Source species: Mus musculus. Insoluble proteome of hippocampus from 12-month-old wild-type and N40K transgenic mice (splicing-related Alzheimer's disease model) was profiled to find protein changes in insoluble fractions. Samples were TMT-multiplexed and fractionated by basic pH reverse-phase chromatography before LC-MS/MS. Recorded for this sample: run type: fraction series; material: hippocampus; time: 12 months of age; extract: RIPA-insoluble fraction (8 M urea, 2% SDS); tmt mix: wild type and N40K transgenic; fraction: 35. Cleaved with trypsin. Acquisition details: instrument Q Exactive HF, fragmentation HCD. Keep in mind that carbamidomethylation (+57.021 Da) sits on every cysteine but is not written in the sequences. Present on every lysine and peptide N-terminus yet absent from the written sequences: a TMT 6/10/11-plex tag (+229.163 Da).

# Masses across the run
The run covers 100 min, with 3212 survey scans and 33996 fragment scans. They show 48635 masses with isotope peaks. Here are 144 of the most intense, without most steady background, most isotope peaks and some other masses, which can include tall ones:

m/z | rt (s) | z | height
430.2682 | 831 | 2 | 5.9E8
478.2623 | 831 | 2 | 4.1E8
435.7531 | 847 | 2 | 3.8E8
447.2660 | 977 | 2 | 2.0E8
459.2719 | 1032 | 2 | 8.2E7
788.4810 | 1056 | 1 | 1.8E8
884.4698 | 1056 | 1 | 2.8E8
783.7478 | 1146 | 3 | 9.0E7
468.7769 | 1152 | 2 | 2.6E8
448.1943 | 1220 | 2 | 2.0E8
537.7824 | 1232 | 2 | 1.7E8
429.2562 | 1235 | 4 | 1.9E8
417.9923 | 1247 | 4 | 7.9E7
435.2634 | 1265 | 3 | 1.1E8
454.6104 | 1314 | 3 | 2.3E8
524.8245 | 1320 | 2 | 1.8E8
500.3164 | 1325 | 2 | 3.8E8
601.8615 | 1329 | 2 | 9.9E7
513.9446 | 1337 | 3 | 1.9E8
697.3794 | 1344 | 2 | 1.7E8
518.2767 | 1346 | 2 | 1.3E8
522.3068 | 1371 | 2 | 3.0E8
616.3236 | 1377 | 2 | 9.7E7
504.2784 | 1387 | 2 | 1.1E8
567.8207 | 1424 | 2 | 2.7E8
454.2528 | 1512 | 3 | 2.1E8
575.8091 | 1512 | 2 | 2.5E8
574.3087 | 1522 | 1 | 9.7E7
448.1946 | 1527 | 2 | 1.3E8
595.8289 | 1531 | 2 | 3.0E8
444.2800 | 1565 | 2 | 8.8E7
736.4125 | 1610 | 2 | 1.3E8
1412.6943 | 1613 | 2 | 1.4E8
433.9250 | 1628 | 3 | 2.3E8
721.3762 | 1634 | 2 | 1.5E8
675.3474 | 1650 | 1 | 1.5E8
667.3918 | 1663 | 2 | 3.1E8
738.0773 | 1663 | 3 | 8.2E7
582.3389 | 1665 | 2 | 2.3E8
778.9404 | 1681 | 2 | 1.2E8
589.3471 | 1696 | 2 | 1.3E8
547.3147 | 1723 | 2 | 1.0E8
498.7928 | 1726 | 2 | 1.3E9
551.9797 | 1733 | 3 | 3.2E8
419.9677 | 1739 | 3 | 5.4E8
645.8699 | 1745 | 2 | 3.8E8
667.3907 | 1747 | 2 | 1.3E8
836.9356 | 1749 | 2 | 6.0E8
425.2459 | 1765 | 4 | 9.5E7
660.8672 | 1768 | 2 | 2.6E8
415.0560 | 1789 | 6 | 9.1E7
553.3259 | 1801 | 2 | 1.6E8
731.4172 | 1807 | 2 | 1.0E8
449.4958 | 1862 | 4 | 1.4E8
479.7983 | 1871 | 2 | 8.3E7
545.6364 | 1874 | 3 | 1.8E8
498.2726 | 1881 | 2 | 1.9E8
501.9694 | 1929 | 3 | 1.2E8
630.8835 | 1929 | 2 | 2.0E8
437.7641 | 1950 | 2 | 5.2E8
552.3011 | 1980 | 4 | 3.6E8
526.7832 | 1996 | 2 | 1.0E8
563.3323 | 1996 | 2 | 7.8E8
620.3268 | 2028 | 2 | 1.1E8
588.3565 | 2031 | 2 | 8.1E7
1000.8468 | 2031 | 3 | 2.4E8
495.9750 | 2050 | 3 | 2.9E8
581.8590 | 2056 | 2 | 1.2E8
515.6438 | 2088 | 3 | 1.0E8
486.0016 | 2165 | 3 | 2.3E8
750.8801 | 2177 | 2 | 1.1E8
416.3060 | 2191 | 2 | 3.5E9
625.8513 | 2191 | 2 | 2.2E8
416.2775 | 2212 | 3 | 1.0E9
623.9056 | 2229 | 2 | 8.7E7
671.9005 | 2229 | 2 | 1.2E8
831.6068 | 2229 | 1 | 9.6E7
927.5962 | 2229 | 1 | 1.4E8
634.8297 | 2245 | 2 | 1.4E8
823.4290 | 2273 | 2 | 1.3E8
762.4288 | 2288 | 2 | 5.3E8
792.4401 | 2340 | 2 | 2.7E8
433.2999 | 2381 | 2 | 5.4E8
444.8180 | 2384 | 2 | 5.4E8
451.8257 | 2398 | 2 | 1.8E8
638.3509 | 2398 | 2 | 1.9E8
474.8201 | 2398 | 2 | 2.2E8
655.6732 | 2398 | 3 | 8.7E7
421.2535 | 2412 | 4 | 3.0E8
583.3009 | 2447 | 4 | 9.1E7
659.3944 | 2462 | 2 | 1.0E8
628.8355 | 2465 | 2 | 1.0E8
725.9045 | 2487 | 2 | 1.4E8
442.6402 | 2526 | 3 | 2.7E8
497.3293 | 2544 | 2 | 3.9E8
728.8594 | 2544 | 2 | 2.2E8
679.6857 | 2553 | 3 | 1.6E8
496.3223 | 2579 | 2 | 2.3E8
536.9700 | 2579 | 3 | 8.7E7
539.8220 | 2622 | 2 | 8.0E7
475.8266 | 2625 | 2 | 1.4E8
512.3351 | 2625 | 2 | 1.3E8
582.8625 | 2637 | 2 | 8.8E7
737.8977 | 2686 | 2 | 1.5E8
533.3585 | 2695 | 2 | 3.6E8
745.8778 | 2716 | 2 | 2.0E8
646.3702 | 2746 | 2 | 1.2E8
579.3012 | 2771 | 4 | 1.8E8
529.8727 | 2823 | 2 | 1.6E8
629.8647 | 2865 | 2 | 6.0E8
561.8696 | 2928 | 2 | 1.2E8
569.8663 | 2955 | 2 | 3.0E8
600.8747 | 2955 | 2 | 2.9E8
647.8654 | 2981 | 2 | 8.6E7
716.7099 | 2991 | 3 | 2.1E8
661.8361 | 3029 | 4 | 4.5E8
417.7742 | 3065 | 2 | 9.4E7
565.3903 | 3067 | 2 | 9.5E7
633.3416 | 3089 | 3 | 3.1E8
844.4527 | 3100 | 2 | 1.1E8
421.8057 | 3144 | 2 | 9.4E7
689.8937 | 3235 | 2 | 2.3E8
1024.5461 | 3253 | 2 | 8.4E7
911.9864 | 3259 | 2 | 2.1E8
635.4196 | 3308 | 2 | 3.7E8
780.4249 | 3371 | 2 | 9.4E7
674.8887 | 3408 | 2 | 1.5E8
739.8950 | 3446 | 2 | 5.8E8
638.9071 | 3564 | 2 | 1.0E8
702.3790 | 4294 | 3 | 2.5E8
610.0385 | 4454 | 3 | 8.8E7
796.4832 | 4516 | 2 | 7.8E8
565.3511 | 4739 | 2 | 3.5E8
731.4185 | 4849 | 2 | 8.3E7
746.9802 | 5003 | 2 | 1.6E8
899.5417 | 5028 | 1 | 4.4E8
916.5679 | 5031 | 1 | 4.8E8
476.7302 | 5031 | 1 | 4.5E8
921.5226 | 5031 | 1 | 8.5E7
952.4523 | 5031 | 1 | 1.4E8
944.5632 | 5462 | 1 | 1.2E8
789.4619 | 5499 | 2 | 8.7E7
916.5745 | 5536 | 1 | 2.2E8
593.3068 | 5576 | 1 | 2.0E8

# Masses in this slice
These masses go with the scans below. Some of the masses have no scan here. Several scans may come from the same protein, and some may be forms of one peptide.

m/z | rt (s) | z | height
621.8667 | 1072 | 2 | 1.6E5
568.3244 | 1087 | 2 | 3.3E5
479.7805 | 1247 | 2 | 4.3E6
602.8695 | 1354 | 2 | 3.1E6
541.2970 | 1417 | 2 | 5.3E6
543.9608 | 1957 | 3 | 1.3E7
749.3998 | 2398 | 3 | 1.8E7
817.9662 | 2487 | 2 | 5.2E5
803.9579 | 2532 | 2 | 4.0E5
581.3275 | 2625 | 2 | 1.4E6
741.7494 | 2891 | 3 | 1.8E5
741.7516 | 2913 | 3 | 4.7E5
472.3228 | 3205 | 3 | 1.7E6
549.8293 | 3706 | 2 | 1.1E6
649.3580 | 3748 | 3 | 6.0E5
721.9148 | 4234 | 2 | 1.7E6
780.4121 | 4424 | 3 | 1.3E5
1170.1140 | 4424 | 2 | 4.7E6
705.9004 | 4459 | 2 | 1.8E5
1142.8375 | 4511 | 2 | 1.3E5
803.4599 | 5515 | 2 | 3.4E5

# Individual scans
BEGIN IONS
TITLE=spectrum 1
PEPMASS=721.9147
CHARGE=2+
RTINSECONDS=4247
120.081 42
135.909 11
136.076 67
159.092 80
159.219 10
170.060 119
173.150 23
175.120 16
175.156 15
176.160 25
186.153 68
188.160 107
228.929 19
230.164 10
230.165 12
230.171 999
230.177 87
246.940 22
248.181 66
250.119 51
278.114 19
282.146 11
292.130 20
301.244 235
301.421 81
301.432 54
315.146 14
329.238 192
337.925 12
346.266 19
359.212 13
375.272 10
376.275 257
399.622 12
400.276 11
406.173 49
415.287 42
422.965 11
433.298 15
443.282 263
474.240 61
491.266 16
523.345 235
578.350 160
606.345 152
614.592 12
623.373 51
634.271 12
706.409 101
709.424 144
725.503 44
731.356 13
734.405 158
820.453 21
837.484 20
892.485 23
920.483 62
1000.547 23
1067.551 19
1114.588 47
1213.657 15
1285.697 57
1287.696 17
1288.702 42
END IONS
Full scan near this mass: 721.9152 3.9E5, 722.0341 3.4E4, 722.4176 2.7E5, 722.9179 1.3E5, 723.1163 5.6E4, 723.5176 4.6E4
ID: VNYQWFK (99%)
Source protein: MAM domain-containing glycosylphosphatidylinositol anchor protein 1 (Mdga1, Q0PMG2)
Peak labels: immonium F = 120.081, immonium Y = 136.076, immonium W = 159.092, cleaved tag = 230.171, int. NY-CO = 250.119, int. NY = 278.114, int. YQ = 292.130, a1 = 301.244, int. QW = 315.146, b1 = 329.238, y1 = 376.275, int. NYQ = 406.173, a2 = 415.287, b2 = 443.282, y2 = 523.345, a3 = 578.350, b3 = 606.345, a4 = 706.409, y3 = 709.424, b4 = 734.405, y4-NH3 = 820.453, y4 = 837.484, a5 = 892.485, b5 = 920.483, y5 = 1000.547, b6 = 1067.551, y6 = 1114.588

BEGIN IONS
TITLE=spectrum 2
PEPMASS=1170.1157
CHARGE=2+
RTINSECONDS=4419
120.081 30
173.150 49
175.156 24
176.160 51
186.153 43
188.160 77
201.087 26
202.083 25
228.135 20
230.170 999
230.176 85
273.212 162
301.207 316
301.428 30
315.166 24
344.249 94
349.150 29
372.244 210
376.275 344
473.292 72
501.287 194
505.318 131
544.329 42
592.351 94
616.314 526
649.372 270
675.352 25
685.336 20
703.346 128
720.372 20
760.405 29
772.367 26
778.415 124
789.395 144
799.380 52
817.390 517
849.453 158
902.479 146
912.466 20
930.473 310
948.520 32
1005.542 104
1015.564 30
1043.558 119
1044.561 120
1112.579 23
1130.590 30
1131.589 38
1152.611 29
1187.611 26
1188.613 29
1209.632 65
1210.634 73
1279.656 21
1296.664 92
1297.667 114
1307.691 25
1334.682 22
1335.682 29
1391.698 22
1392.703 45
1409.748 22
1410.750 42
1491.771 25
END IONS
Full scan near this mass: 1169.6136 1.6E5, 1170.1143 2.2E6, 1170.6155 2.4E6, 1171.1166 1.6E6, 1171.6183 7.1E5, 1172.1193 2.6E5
ID: AAEDSNLISGFGVAEGSEK (99%)
Source protein: AP2-associated protein kinase 1 (Aak1, Q3UHJ0)
Peak labels: immonium F = 120.081, int. AE = 201.087, int. SN = 202.083, int. NL = 228.135, cleaved tag = 230.170, a1 = 273.212, b1 = 301.207, int. SNL = 315.166, a2 = 344.249, int. SGFG = 349.150, b2 = 372.244, y1 = 376.275, a3 = 473.292, b3 = 501.287, y2 = 505.318, y3 = 592.351, b4 = 616.314, y4 = 649.372, a5 = 675.352, b5-H2O = 685.336, b5 = 703.346, y5-H2O = 760.405, y5 = 778.415, a6 = 789.395, b6-H2O = 799.380, b6 = 817.390, y6 = 849.453, a7 = 902.479, b7-H2O = 912.466, b7 = 930.473, y7 = 948.520, y8 = 1005.542, a8 = 1015.564, b8 = 1043.558, b8 13C = 1044.561, b9-H2O = 1112.579, b9 = 1130.590, b9 13C = 1131.589, y9 = 1152.611, b10 = 1187.611, b10 13C = 1188.613, y10 = 1209.632, y10 13C = 1210.634, y11 = 1296.664, y11 13C = 1297.667, b11 = 1334.682, b11 13C = 1335.682, b12 = 1391.698, y12 = 1409.748

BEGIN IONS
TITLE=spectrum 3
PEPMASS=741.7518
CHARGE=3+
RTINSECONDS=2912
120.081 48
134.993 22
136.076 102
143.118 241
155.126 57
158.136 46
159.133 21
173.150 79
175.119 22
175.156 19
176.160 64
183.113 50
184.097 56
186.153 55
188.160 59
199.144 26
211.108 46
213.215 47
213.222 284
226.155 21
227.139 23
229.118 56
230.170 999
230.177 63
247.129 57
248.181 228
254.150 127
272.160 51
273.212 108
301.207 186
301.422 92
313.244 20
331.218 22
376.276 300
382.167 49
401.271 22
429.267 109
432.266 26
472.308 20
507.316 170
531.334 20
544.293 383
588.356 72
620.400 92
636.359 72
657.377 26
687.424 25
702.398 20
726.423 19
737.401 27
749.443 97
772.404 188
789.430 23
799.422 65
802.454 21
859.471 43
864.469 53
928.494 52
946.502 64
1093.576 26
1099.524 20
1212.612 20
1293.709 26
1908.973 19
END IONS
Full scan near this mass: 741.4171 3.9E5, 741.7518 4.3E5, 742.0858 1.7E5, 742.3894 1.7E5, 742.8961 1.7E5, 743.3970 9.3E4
ID: AQDLDKTQDELMK picked at isotope +1 (99%)
Source protein: Band 4.1-like protein 3 (Epb41l3, Q9WV92)
Peak labels: cleaved tag = 230.170, a1 = 273.212, b1 = 301.207, y1 = 376.276, a2 = 401.271, b2 = 429.267, y2 = 507.316, b3 = 544.293, y3 = 620.400, b4 = 657.377, int. LDKT = 687.424, int. DKTQ = 702.398, b9++ = 737.401, y4 = 749.443, b5 = 772.404, y5 = 864.469, y7 = 1093.576

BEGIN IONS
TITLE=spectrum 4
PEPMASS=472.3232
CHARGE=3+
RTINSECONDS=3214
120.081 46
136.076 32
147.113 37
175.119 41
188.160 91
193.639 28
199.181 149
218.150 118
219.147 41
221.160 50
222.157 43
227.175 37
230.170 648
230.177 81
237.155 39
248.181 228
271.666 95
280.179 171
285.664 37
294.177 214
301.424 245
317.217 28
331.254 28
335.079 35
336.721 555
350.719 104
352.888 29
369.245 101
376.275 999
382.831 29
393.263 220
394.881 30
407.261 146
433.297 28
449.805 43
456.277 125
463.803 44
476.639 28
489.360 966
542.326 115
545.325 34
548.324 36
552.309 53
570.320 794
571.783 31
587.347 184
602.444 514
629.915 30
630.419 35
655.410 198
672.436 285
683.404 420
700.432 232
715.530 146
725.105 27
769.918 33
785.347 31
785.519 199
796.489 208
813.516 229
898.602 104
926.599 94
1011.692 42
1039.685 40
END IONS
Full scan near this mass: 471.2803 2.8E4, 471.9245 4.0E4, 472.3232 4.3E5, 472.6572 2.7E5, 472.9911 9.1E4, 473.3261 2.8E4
ID: RSNLLLLK (99%)
Source protein: Pentatricopeptide repeat-containing protein 2, mitochondrial (Ptcd2, Q8R3K3)
Peak labels: b1++ = 193.639, int. LL-CO = 199.181, int. LL = 227.175, cleaved tag = 230.170, b2++ = 237.155, b3-NH3++ = 285.664, b3++ = 294.177, b4++ = 350.719, y1 = 376.275, b5++ = 407.261, b2-NH3 = 456.277, b6++ = 463.803, y2 = 489.360, b3-NH3 = 570.320, b3 = 587.347, y3 = 602.444, a4 = 672.436, b4-NH3 = 683.404, b4 = 700.432, y4 = 715.530, a5 = 785.519, b5-NH3 = 796.489, b5 = 813.516, a6 = 898.602, b6 = 926.599, a7 = 1011.692, b7 = 1039.685

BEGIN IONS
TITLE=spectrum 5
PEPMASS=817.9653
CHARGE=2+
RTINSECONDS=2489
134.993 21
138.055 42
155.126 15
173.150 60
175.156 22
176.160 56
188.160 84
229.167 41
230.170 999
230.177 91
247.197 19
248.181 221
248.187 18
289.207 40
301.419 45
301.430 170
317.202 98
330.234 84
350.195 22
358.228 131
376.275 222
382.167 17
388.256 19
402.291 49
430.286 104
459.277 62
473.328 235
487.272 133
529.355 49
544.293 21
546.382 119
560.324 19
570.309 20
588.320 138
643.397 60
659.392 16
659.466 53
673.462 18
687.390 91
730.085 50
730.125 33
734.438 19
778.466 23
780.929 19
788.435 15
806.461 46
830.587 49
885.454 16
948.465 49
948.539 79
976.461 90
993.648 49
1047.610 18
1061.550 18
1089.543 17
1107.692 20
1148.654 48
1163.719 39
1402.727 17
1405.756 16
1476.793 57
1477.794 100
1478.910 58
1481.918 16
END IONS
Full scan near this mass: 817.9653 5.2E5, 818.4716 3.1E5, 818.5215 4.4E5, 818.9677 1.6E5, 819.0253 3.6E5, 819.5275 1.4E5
ID: GAETTREERK (55%)
Source protein: Zinc finger (CCCH type), RNA binding motif and serine/arginine rich 2 (Zrsr2, Q8BG24), if the peptide is right
Peak labels: cleaved tag = 230.170, a2 = 330.234, b2 = 358.228, y1 = 376.275, a3 = 459.277, b3 = 487.272, a4 = 560.324, b4-H2O = 570.309, b4 = 588.320, y6 = 1047.610, y7 = 1148.654
Further peaks fit a co-eluting peptide: SIVNYKPK, 2+, precursor 818.53. Ions: b2 = 430.286, y2 = 473.328, b3 = 529.355, b4 = 643.397, b5 = 806.461, y3 = 830.587, y4 = 993.648, y5 = 1107.692, b6 = 1163.719

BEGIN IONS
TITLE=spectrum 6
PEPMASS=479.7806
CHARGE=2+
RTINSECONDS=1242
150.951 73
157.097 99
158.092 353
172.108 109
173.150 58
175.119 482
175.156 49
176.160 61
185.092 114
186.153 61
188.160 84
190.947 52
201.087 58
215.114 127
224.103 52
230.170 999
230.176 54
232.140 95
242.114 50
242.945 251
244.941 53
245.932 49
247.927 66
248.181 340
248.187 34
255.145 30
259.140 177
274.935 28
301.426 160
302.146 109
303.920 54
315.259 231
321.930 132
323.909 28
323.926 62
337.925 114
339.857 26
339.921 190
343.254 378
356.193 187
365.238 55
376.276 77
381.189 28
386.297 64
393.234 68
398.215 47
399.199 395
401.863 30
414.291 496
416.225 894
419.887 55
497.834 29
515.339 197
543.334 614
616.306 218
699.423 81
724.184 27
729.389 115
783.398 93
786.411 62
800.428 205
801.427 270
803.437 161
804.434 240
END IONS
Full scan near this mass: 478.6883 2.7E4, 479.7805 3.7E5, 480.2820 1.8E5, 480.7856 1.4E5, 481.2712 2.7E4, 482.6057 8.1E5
ID: LAEPSGR (95%)
Source protein: Dapper homolog 3 (Dact3, Q0PHV7)
Peak labels: int. PS-CO = 157.097, y1-NH3 = 158.092, y1 = 175.119, int. PS = 185.092, int. AE = 201.087, y2-NH3 = 215.114, int. PSG-H2O = 224.103, cleaved tag = 230.170, y2 = 232.140, int. PSG = 242.114, y3-NH3 = 302.146, a1 = 315.259, b1 = 343.254, a2 = 386.297, y4-H2O = 398.215, y4-NH3 = 399.199, b2 = 414.291, y4 = 416.225, a3 = 515.339, b3 = 543.334, y6 = 616.306

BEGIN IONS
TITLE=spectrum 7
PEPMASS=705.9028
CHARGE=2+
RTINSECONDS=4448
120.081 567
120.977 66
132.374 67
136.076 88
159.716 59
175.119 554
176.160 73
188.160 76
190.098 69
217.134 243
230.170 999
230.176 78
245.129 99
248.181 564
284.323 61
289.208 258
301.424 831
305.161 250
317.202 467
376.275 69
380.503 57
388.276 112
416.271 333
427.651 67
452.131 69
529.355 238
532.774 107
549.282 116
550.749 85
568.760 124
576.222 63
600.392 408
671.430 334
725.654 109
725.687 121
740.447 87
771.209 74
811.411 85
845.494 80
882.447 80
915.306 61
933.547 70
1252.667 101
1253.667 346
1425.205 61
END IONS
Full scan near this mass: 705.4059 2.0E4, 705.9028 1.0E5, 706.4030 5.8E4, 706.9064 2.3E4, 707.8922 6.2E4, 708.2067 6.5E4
ID: SVLAASSPFFR (99%)
Source protein: Zinc finger and BTB domain-containing protein 4 (Zbtb4, Q5F293)
Peak labels: immonium F = 120.081, y1 = 175.119, int. PF-CO = 217.134, cleaved tag = 230.170, int. PF = 245.129, a1 = 289.208, y2-NH3 = 305.161, b1 = 317.202, a2 = 388.276, b2 = 416.271, b3 = 529.355, y4-NH3 = 549.282, b4 = 600.392, b5 = 671.430, b6-H2O = 740.447, y7 = 811.411, b7 = 845.494, y8 = 882.447

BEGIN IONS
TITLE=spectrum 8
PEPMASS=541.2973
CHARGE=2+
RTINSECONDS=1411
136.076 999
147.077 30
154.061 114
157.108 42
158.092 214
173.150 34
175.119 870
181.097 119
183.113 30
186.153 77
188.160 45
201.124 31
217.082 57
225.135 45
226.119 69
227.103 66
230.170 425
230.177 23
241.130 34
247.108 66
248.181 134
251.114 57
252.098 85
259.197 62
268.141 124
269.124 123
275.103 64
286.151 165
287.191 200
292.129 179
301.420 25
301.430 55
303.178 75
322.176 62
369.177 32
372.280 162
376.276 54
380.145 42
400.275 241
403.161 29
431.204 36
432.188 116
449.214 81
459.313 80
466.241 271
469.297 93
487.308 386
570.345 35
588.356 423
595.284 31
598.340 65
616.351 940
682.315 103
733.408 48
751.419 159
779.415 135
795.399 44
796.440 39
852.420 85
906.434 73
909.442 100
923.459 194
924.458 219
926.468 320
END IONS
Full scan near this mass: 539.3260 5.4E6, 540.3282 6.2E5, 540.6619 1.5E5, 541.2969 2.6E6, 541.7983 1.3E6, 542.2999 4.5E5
ID: GLSEYQR (99%)
Source protein: Nuclear protein MDM1 (Mdm1, Q9D067)
Peak labels: immonium Y = 136.076, y1-H2O = 157.108, y1-NH3 = 158.092, y1 = 175.119, int. LS-H2O = 183.113, int. LS = 201.124, int. SE = 217.082, cleaved tag = 230.170, a1 = 259.197, y2-NH3 = 286.151, b1 = 287.191, int. YQ = 292.129, y2 = 303.178, a2 = 372.280, int. SEY = 380.145, b2 = 400.275, y3-NH3 = 449.214, a3 = 459.313, y3 = 466.241, b3-H2O = 469.297, b3 = 487.308, a4 = 588.356, y4 = 595.284, b4-H2O = 598.340, b4 = 616.351, y5 = 682.315, a5 = 751.419, b5 = 779.415, y6 = 795.399

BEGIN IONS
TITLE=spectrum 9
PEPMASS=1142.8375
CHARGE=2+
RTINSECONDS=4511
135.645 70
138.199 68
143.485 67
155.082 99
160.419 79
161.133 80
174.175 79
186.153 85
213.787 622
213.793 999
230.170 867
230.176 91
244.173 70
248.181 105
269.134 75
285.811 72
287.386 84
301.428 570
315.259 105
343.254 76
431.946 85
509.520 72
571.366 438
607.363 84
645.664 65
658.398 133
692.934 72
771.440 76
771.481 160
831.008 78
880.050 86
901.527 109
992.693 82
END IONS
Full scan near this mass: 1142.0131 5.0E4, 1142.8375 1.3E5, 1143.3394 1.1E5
ID: no confident match

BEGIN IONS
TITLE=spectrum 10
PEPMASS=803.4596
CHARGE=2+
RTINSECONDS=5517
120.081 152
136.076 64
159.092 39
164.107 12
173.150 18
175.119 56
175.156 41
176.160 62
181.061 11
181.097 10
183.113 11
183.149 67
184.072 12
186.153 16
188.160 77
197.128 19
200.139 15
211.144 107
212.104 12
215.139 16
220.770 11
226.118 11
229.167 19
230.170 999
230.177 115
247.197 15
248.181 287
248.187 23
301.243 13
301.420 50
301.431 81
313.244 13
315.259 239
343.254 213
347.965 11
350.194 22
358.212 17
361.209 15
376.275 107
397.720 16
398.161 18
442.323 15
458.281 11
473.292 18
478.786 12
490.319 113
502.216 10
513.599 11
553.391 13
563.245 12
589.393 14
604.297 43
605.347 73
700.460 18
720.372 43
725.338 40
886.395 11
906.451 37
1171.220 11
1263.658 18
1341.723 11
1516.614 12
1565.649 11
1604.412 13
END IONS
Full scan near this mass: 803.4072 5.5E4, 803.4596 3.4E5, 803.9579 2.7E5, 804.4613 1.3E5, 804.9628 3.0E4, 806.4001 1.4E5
ID: LPLFWN[Deamidated]DNK (99%)
Source protein: Carboxypeptidase M (Cpm, Q80V42)
Peak labels: immonium F = 120.081, immonium W = 159.092, cleaved tag = 230.170, a1 = 315.259, b1 = 343.254, int. PLF = 358.212, y1 = 376.275, y2-NH3 = 473.292, y2 = 490.319, b3 = 553.391, y3 = 605.347, b4 = 700.460, y4 = 720.372, y5 = 906.451, y8 = 1263.658

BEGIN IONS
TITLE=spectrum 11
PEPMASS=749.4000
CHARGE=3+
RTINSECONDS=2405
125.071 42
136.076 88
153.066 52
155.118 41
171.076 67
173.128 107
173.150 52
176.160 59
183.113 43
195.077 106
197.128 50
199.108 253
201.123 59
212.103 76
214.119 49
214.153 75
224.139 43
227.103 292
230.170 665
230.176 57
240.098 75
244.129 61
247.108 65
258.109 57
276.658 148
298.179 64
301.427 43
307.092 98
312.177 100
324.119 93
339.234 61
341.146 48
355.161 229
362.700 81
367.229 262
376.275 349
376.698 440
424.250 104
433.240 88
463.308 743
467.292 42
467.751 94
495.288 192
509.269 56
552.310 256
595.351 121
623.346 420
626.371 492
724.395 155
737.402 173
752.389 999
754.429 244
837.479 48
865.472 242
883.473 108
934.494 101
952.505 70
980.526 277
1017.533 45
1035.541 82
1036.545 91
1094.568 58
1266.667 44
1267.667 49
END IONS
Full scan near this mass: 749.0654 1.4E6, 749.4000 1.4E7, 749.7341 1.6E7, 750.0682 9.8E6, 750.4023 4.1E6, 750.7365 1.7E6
ID: HGAGAEISTVNPEQYSK (99%)
Source protein: Phosphatidylinositol 5-phosphate 4-kinase type-2 beta (Pip4k2b, Q80XI4) (or a close relative)
Peak labels: immonium Y = 136.076, int. IS-CO = 173.128, int. IS-H2O = 183.113, int. PE-CO = 199.108, int. IS = 201.123, int. NP = 212.103, int. VN = 214.119, int. PE = 227.103, cleaved tag = 230.170, int. EQ-H2O = 240.098, int. EQ = 258.109, b4++ = 276.658, b5++ = 312.177, a1 = 339.234, int. NPE = 341.146, int. PEQ = 355.161, b1 = 367.229, y1 = 376.275, b6++ = 376.698, b2 = 424.250, b7++ = 433.240, y2 = 463.308, a3 = 467.292, b8-H2O++ = 467.751, b3 = 495.288, b4 = 552.310, a5 = 595.351, b5 = 623.346, y3 = 626.371, a6 = 724.395, y4-NH3 = 737.402, b6 = 752.389, y4 = 754.429, a7 = 837.479, b7 = 865.472, y5 = 883.473, b8-H2O = 934.494, b8 = 952.505, y6 = 980.526, b9-H2O = 1035.541, b9-H2O 13C = 1036.545, y7 = 1094.568, b11 = 1266.667, b11 13C = 1267.667

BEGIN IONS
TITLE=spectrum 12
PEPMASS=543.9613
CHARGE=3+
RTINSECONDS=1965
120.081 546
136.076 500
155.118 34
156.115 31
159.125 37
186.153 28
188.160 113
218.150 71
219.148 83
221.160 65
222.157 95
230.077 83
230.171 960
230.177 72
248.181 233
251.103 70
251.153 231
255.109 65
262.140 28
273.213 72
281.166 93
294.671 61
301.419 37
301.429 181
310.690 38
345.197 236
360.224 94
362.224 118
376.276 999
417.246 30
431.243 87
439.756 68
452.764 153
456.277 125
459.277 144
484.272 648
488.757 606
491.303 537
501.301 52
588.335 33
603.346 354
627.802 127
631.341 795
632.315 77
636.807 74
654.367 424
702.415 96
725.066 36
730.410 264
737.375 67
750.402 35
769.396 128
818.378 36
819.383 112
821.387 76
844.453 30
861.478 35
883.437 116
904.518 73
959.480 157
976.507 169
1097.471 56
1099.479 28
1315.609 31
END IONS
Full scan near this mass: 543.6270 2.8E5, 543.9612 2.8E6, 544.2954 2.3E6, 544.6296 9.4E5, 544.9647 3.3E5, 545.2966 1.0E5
ID: DRFVNDYDK (99%)
Source protein: Reticulocalbin-2 (Rcn2, Q8BP92)
Peak labels: immonium F = 120.081, immonium Y = 136.076, int. ND = 230.077, cleaved tag = 230.171, b2++ = 251.153, b1 = 345.197, y1 = 376.276, b5++ = 431.243, b2-NH3 = 484.272, b6++ = 488.757, y2 = 491.303, b2 = 501.301, b8++ = 627.802, b3-NH3 = 631.341, y3 = 654.367, b4-NH3 = 730.410, y4 = 769.396, b5-NH3 = 844.453, b5 = 861.478, y5 = 883.437, b6-NH3 = 959.480, b6 = 976.507

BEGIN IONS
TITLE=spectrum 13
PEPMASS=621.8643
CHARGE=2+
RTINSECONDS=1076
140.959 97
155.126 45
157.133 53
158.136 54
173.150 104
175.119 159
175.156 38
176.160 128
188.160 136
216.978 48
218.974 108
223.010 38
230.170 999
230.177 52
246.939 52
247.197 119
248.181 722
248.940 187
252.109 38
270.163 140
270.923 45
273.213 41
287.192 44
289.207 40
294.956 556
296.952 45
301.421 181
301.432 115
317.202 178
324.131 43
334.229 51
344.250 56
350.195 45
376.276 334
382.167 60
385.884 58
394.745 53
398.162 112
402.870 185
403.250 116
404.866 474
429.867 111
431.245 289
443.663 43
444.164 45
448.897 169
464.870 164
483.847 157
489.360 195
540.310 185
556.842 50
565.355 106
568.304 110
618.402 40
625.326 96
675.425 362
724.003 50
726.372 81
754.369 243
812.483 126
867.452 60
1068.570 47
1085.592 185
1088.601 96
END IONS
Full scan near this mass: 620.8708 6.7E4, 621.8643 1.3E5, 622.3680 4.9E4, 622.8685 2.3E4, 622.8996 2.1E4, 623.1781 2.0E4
ID: SNHGEIK (99%)
Source protein: Lupus La protein homolog (Ssb, P32067)
Peak labels: cleaved tag = 230.170, a1 = 289.207, b1 = 317.202, int. HGE = 324.131, y1 = 376.276, a2 = 403.250, b2 = 431.245, y2 = 489.360, a3 = 540.310, b3 = 568.304, y3 = 618.402, b4 = 625.326, y4 = 675.425, a5 = 726.372, b5 = 754.369, y5 = 812.483, b6 = 867.452

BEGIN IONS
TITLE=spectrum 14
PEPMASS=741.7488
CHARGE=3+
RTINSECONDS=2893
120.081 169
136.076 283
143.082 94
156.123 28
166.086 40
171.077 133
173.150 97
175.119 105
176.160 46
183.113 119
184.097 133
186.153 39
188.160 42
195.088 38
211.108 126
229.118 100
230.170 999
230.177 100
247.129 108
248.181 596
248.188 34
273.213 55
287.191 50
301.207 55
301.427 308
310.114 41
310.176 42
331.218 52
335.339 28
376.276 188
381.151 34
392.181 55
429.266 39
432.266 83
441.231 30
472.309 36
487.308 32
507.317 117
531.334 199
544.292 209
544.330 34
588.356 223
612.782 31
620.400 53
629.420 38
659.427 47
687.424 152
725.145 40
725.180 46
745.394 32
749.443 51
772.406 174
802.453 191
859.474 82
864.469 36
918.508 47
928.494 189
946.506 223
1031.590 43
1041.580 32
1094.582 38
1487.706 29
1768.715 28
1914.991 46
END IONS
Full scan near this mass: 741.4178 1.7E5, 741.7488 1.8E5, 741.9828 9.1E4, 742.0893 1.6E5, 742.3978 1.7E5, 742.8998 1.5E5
ID: AQDLDKTQDELMK picked at isotope +1 (90%)
Source protein: Band 4.1-like protein 3 (Epb41l3, Q9WV92)
Peak labels: cleaved tag = 230.170, a1 = 273.213, b1 = 301.207, y1 = 376.276, b2 = 429.266, y2 = 507.317, b3 = 544.292, y3 = 620.400, y4 = 749.443, b5 = 772.406, y5 = 864.469

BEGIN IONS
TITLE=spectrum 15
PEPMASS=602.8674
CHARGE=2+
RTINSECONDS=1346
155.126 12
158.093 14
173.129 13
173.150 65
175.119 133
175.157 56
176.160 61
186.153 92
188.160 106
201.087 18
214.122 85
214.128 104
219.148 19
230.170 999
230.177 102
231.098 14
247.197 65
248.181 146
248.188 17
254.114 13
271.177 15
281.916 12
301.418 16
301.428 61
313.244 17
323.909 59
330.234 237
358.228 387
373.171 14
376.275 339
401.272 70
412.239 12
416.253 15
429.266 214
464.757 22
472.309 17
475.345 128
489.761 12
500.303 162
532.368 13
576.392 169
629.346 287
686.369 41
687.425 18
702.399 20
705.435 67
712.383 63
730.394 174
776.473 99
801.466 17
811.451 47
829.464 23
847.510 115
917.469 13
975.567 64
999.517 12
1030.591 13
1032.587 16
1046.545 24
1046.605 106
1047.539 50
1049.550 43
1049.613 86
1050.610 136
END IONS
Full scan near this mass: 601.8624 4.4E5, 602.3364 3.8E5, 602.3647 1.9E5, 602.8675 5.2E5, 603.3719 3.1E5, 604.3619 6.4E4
ID: QAAETVK (99%)
Source protein: Spectrin beta chain, non-erythrocytic 1 (Sptbn1, Q5DTR4)
Peak labels: int. AE = 201.087, cleaved tag = 230.170, int. ET = 231.098, a1 = 330.234, b1 = 358.228, int. AAET = 373.171, y1 = 376.275, a2 = 401.272, b2-NH3 = 412.239, b2 = 429.266, a3 = 472.309, y2 = 475.345, b3 = 500.303, y3 = 576.392, b4 = 629.346, y4-H2O = 687.425, a5 = 702.399, y4 = 705.435, b5-H2O = 712.383, b5 = 730.394, y5 = 776.473, a6 = 801.466, b6-H2O = 811.451, b6 = 829.464, y6 = 847.510

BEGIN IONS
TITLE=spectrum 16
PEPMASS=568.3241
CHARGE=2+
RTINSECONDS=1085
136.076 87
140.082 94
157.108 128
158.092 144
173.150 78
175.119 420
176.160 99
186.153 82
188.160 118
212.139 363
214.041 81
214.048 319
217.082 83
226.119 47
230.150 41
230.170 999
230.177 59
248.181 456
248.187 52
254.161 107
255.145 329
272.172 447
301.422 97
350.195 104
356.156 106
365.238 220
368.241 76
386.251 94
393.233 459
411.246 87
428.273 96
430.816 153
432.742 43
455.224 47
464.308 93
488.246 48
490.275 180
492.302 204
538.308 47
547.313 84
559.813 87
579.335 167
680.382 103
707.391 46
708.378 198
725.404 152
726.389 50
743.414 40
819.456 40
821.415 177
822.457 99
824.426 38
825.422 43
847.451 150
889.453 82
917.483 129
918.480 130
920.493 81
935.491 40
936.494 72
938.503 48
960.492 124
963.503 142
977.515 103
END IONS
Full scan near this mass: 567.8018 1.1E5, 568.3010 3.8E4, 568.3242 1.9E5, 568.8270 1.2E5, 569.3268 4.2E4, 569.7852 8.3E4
ID: YVSERPR (99%)
Source protein: Brefeldin A-inhibited guanine nucleotide-exchange protein 2 (Arfgef2, A2A5R2)
Peak labels: immonium Y = 136.076, y1-H2O = 157.108, y1-NH3 = 158.092, y1 = 175.119, cleaved tag = 230.170, y2-H2O = 254.161, y2-NH3 = 255.145, y2 = 272.172, a1 = 365.238, b1 = 393.233, y3-NH3 = 411.246, y3 = 428.273, b5++ = 432.742, a2 = 464.308, b2 = 492.302, prec-NH3++ = 559.813, b3 = 579.335, a4 = 680.382, b4 = 708.378, y6-H2O = 725.404, y6-NH3 = 726.389, y6 = 743.414, b5-NH3 = 847.451

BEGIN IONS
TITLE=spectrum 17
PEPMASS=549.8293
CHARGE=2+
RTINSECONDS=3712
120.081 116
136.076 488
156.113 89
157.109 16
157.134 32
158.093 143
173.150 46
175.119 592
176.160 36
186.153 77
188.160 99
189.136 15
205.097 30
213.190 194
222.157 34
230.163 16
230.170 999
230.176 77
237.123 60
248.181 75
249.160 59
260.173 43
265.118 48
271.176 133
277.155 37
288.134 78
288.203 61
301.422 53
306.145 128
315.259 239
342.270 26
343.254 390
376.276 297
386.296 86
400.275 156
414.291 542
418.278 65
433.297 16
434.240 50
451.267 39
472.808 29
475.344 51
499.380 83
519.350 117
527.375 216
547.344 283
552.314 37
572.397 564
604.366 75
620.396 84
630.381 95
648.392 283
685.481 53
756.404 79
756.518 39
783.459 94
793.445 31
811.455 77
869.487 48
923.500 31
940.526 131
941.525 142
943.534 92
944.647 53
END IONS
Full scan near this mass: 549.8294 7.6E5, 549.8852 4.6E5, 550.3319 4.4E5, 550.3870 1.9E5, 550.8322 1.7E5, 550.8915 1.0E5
ID: LGFTYLR (99%)
Source protein: Phospholipid-transporting ATPase IH (Atp11a, P98197)
Peak labels: immonium F = 120.081, immonium Y = 136.076, y1-H2O = 157.109, y1-NH3 = 158.093, y1 = 175.119, cleaved tag = 230.170, y2-NH3 = 271.176, int. GFT-H2O = 288.134, y2 = 288.203, int. GFT = 306.145, a1 = 315.259, b1 = 343.254, b2 = 400.275, y3-NH3 = 434.240, y3 = 451.267, a3 = 519.350, b3 = 547.344, y4 = 552.314, a4 = 620.396, b4-H2O = 630.381, b4 = 648.392, y6 = 756.404, a5 = 783.459, b5-H2O = 793.445, b5 = 811.455

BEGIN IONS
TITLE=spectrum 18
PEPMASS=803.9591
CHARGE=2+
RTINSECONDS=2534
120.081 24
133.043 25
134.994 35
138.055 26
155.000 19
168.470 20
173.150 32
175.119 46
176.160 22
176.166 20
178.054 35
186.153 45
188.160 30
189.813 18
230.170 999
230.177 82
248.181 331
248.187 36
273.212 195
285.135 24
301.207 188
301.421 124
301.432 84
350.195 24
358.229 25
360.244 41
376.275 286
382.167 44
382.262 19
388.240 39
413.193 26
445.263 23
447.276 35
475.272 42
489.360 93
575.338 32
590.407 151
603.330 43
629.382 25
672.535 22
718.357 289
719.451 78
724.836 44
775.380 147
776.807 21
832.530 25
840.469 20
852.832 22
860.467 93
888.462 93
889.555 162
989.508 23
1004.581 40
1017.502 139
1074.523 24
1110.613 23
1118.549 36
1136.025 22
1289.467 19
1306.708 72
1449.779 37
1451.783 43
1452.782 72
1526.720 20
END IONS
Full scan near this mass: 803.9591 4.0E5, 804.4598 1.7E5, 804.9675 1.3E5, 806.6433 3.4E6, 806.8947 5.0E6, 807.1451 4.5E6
ID: ASSQDGLETLK (99%)
Source protein: Nuclear protein MDM1 (Mdm1, Q9D067)
Peak labels: cleaved tag = 230.170, a1 = 273.212, b1 = 301.207, a2 = 360.244, y1 = 376.275, b2 = 388.240, a3 = 447.276, b3 = 475.272, y2 = 489.360, a4 = 575.338, y3 = 590.407, b4 = 603.330, b5 = 718.357, y4 = 719.451, b6 = 775.380, y5 = 832.530, a7 = 860.467, b7 = 888.462, y6 = 889.555, a8 = 989.508, y7 = 1004.581, b8 = 1017.502, b9 = 1118.549, y10 = 1306.708

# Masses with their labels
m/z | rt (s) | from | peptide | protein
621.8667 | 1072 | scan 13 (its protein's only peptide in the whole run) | SNHGEIK | Ssb (rests on one peptide)
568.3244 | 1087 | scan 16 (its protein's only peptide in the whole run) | YVSERPR | Arfgef2 (rests on one peptide)
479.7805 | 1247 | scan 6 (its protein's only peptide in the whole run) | LAEPSGR | Dact3 (rests on one peptide)
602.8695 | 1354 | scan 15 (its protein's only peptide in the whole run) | QAAETVK | Sptbn1 (rests on one peptide)
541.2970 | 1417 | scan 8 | GLSEYQR | Mdm1
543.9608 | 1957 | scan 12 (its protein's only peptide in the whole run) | DRFVNDYDK | Rcn2 (rests on one peptide)
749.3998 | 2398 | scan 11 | HGAGAEISTVNPEQYSK | Pip4k2b (or a close relative)
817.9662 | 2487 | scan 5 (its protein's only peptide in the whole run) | GAETTREERK (uncertain) | Zrsr2, if the peptide is right (rests on one peptide)
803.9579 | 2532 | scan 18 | ASSQDGLETLK | Mdm1
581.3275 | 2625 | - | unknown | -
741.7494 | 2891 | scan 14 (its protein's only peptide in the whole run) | AQDLDKTQDELMK picked at isotope +1 | Epb41l3 (rests on one peptide)
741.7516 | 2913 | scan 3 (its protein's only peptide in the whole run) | AQDLDKTQDELMK picked at isotope +1 | Epb41l3 (rests on one peptide)
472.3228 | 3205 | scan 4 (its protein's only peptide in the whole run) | RSNLLLLK | Ptcd2 (rests on one peptide)
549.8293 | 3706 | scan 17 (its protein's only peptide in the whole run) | LGFTYLR | Atp11a (rests on one peptide)
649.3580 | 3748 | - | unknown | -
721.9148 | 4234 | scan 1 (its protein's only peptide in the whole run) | VNYQWFK | Mdga1 (rests on one peptide)
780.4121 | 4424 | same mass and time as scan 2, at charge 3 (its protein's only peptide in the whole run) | AAEDSNLISGFGVAEGSEK | Aak1 (rests on one peptide)
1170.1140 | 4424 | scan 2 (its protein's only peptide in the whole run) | AAEDSNLISGFGVAEGSEK | Aak1 (rests on one peptide)
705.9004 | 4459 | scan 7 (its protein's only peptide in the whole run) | SVLAASSPFFR | Zbtb4 (rests on one peptide)
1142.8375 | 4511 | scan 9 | unknown | -
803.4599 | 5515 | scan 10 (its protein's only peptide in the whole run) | LPLFWN[Deamidated]DNK | Cpm (rests on one peptide)

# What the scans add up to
- Scans 8 and 18: 2 peptides of Nuclear protein MDM1 (Mdm1, Q9D067). These scans cover residues 7-13 and 554-564 of its 708 residues.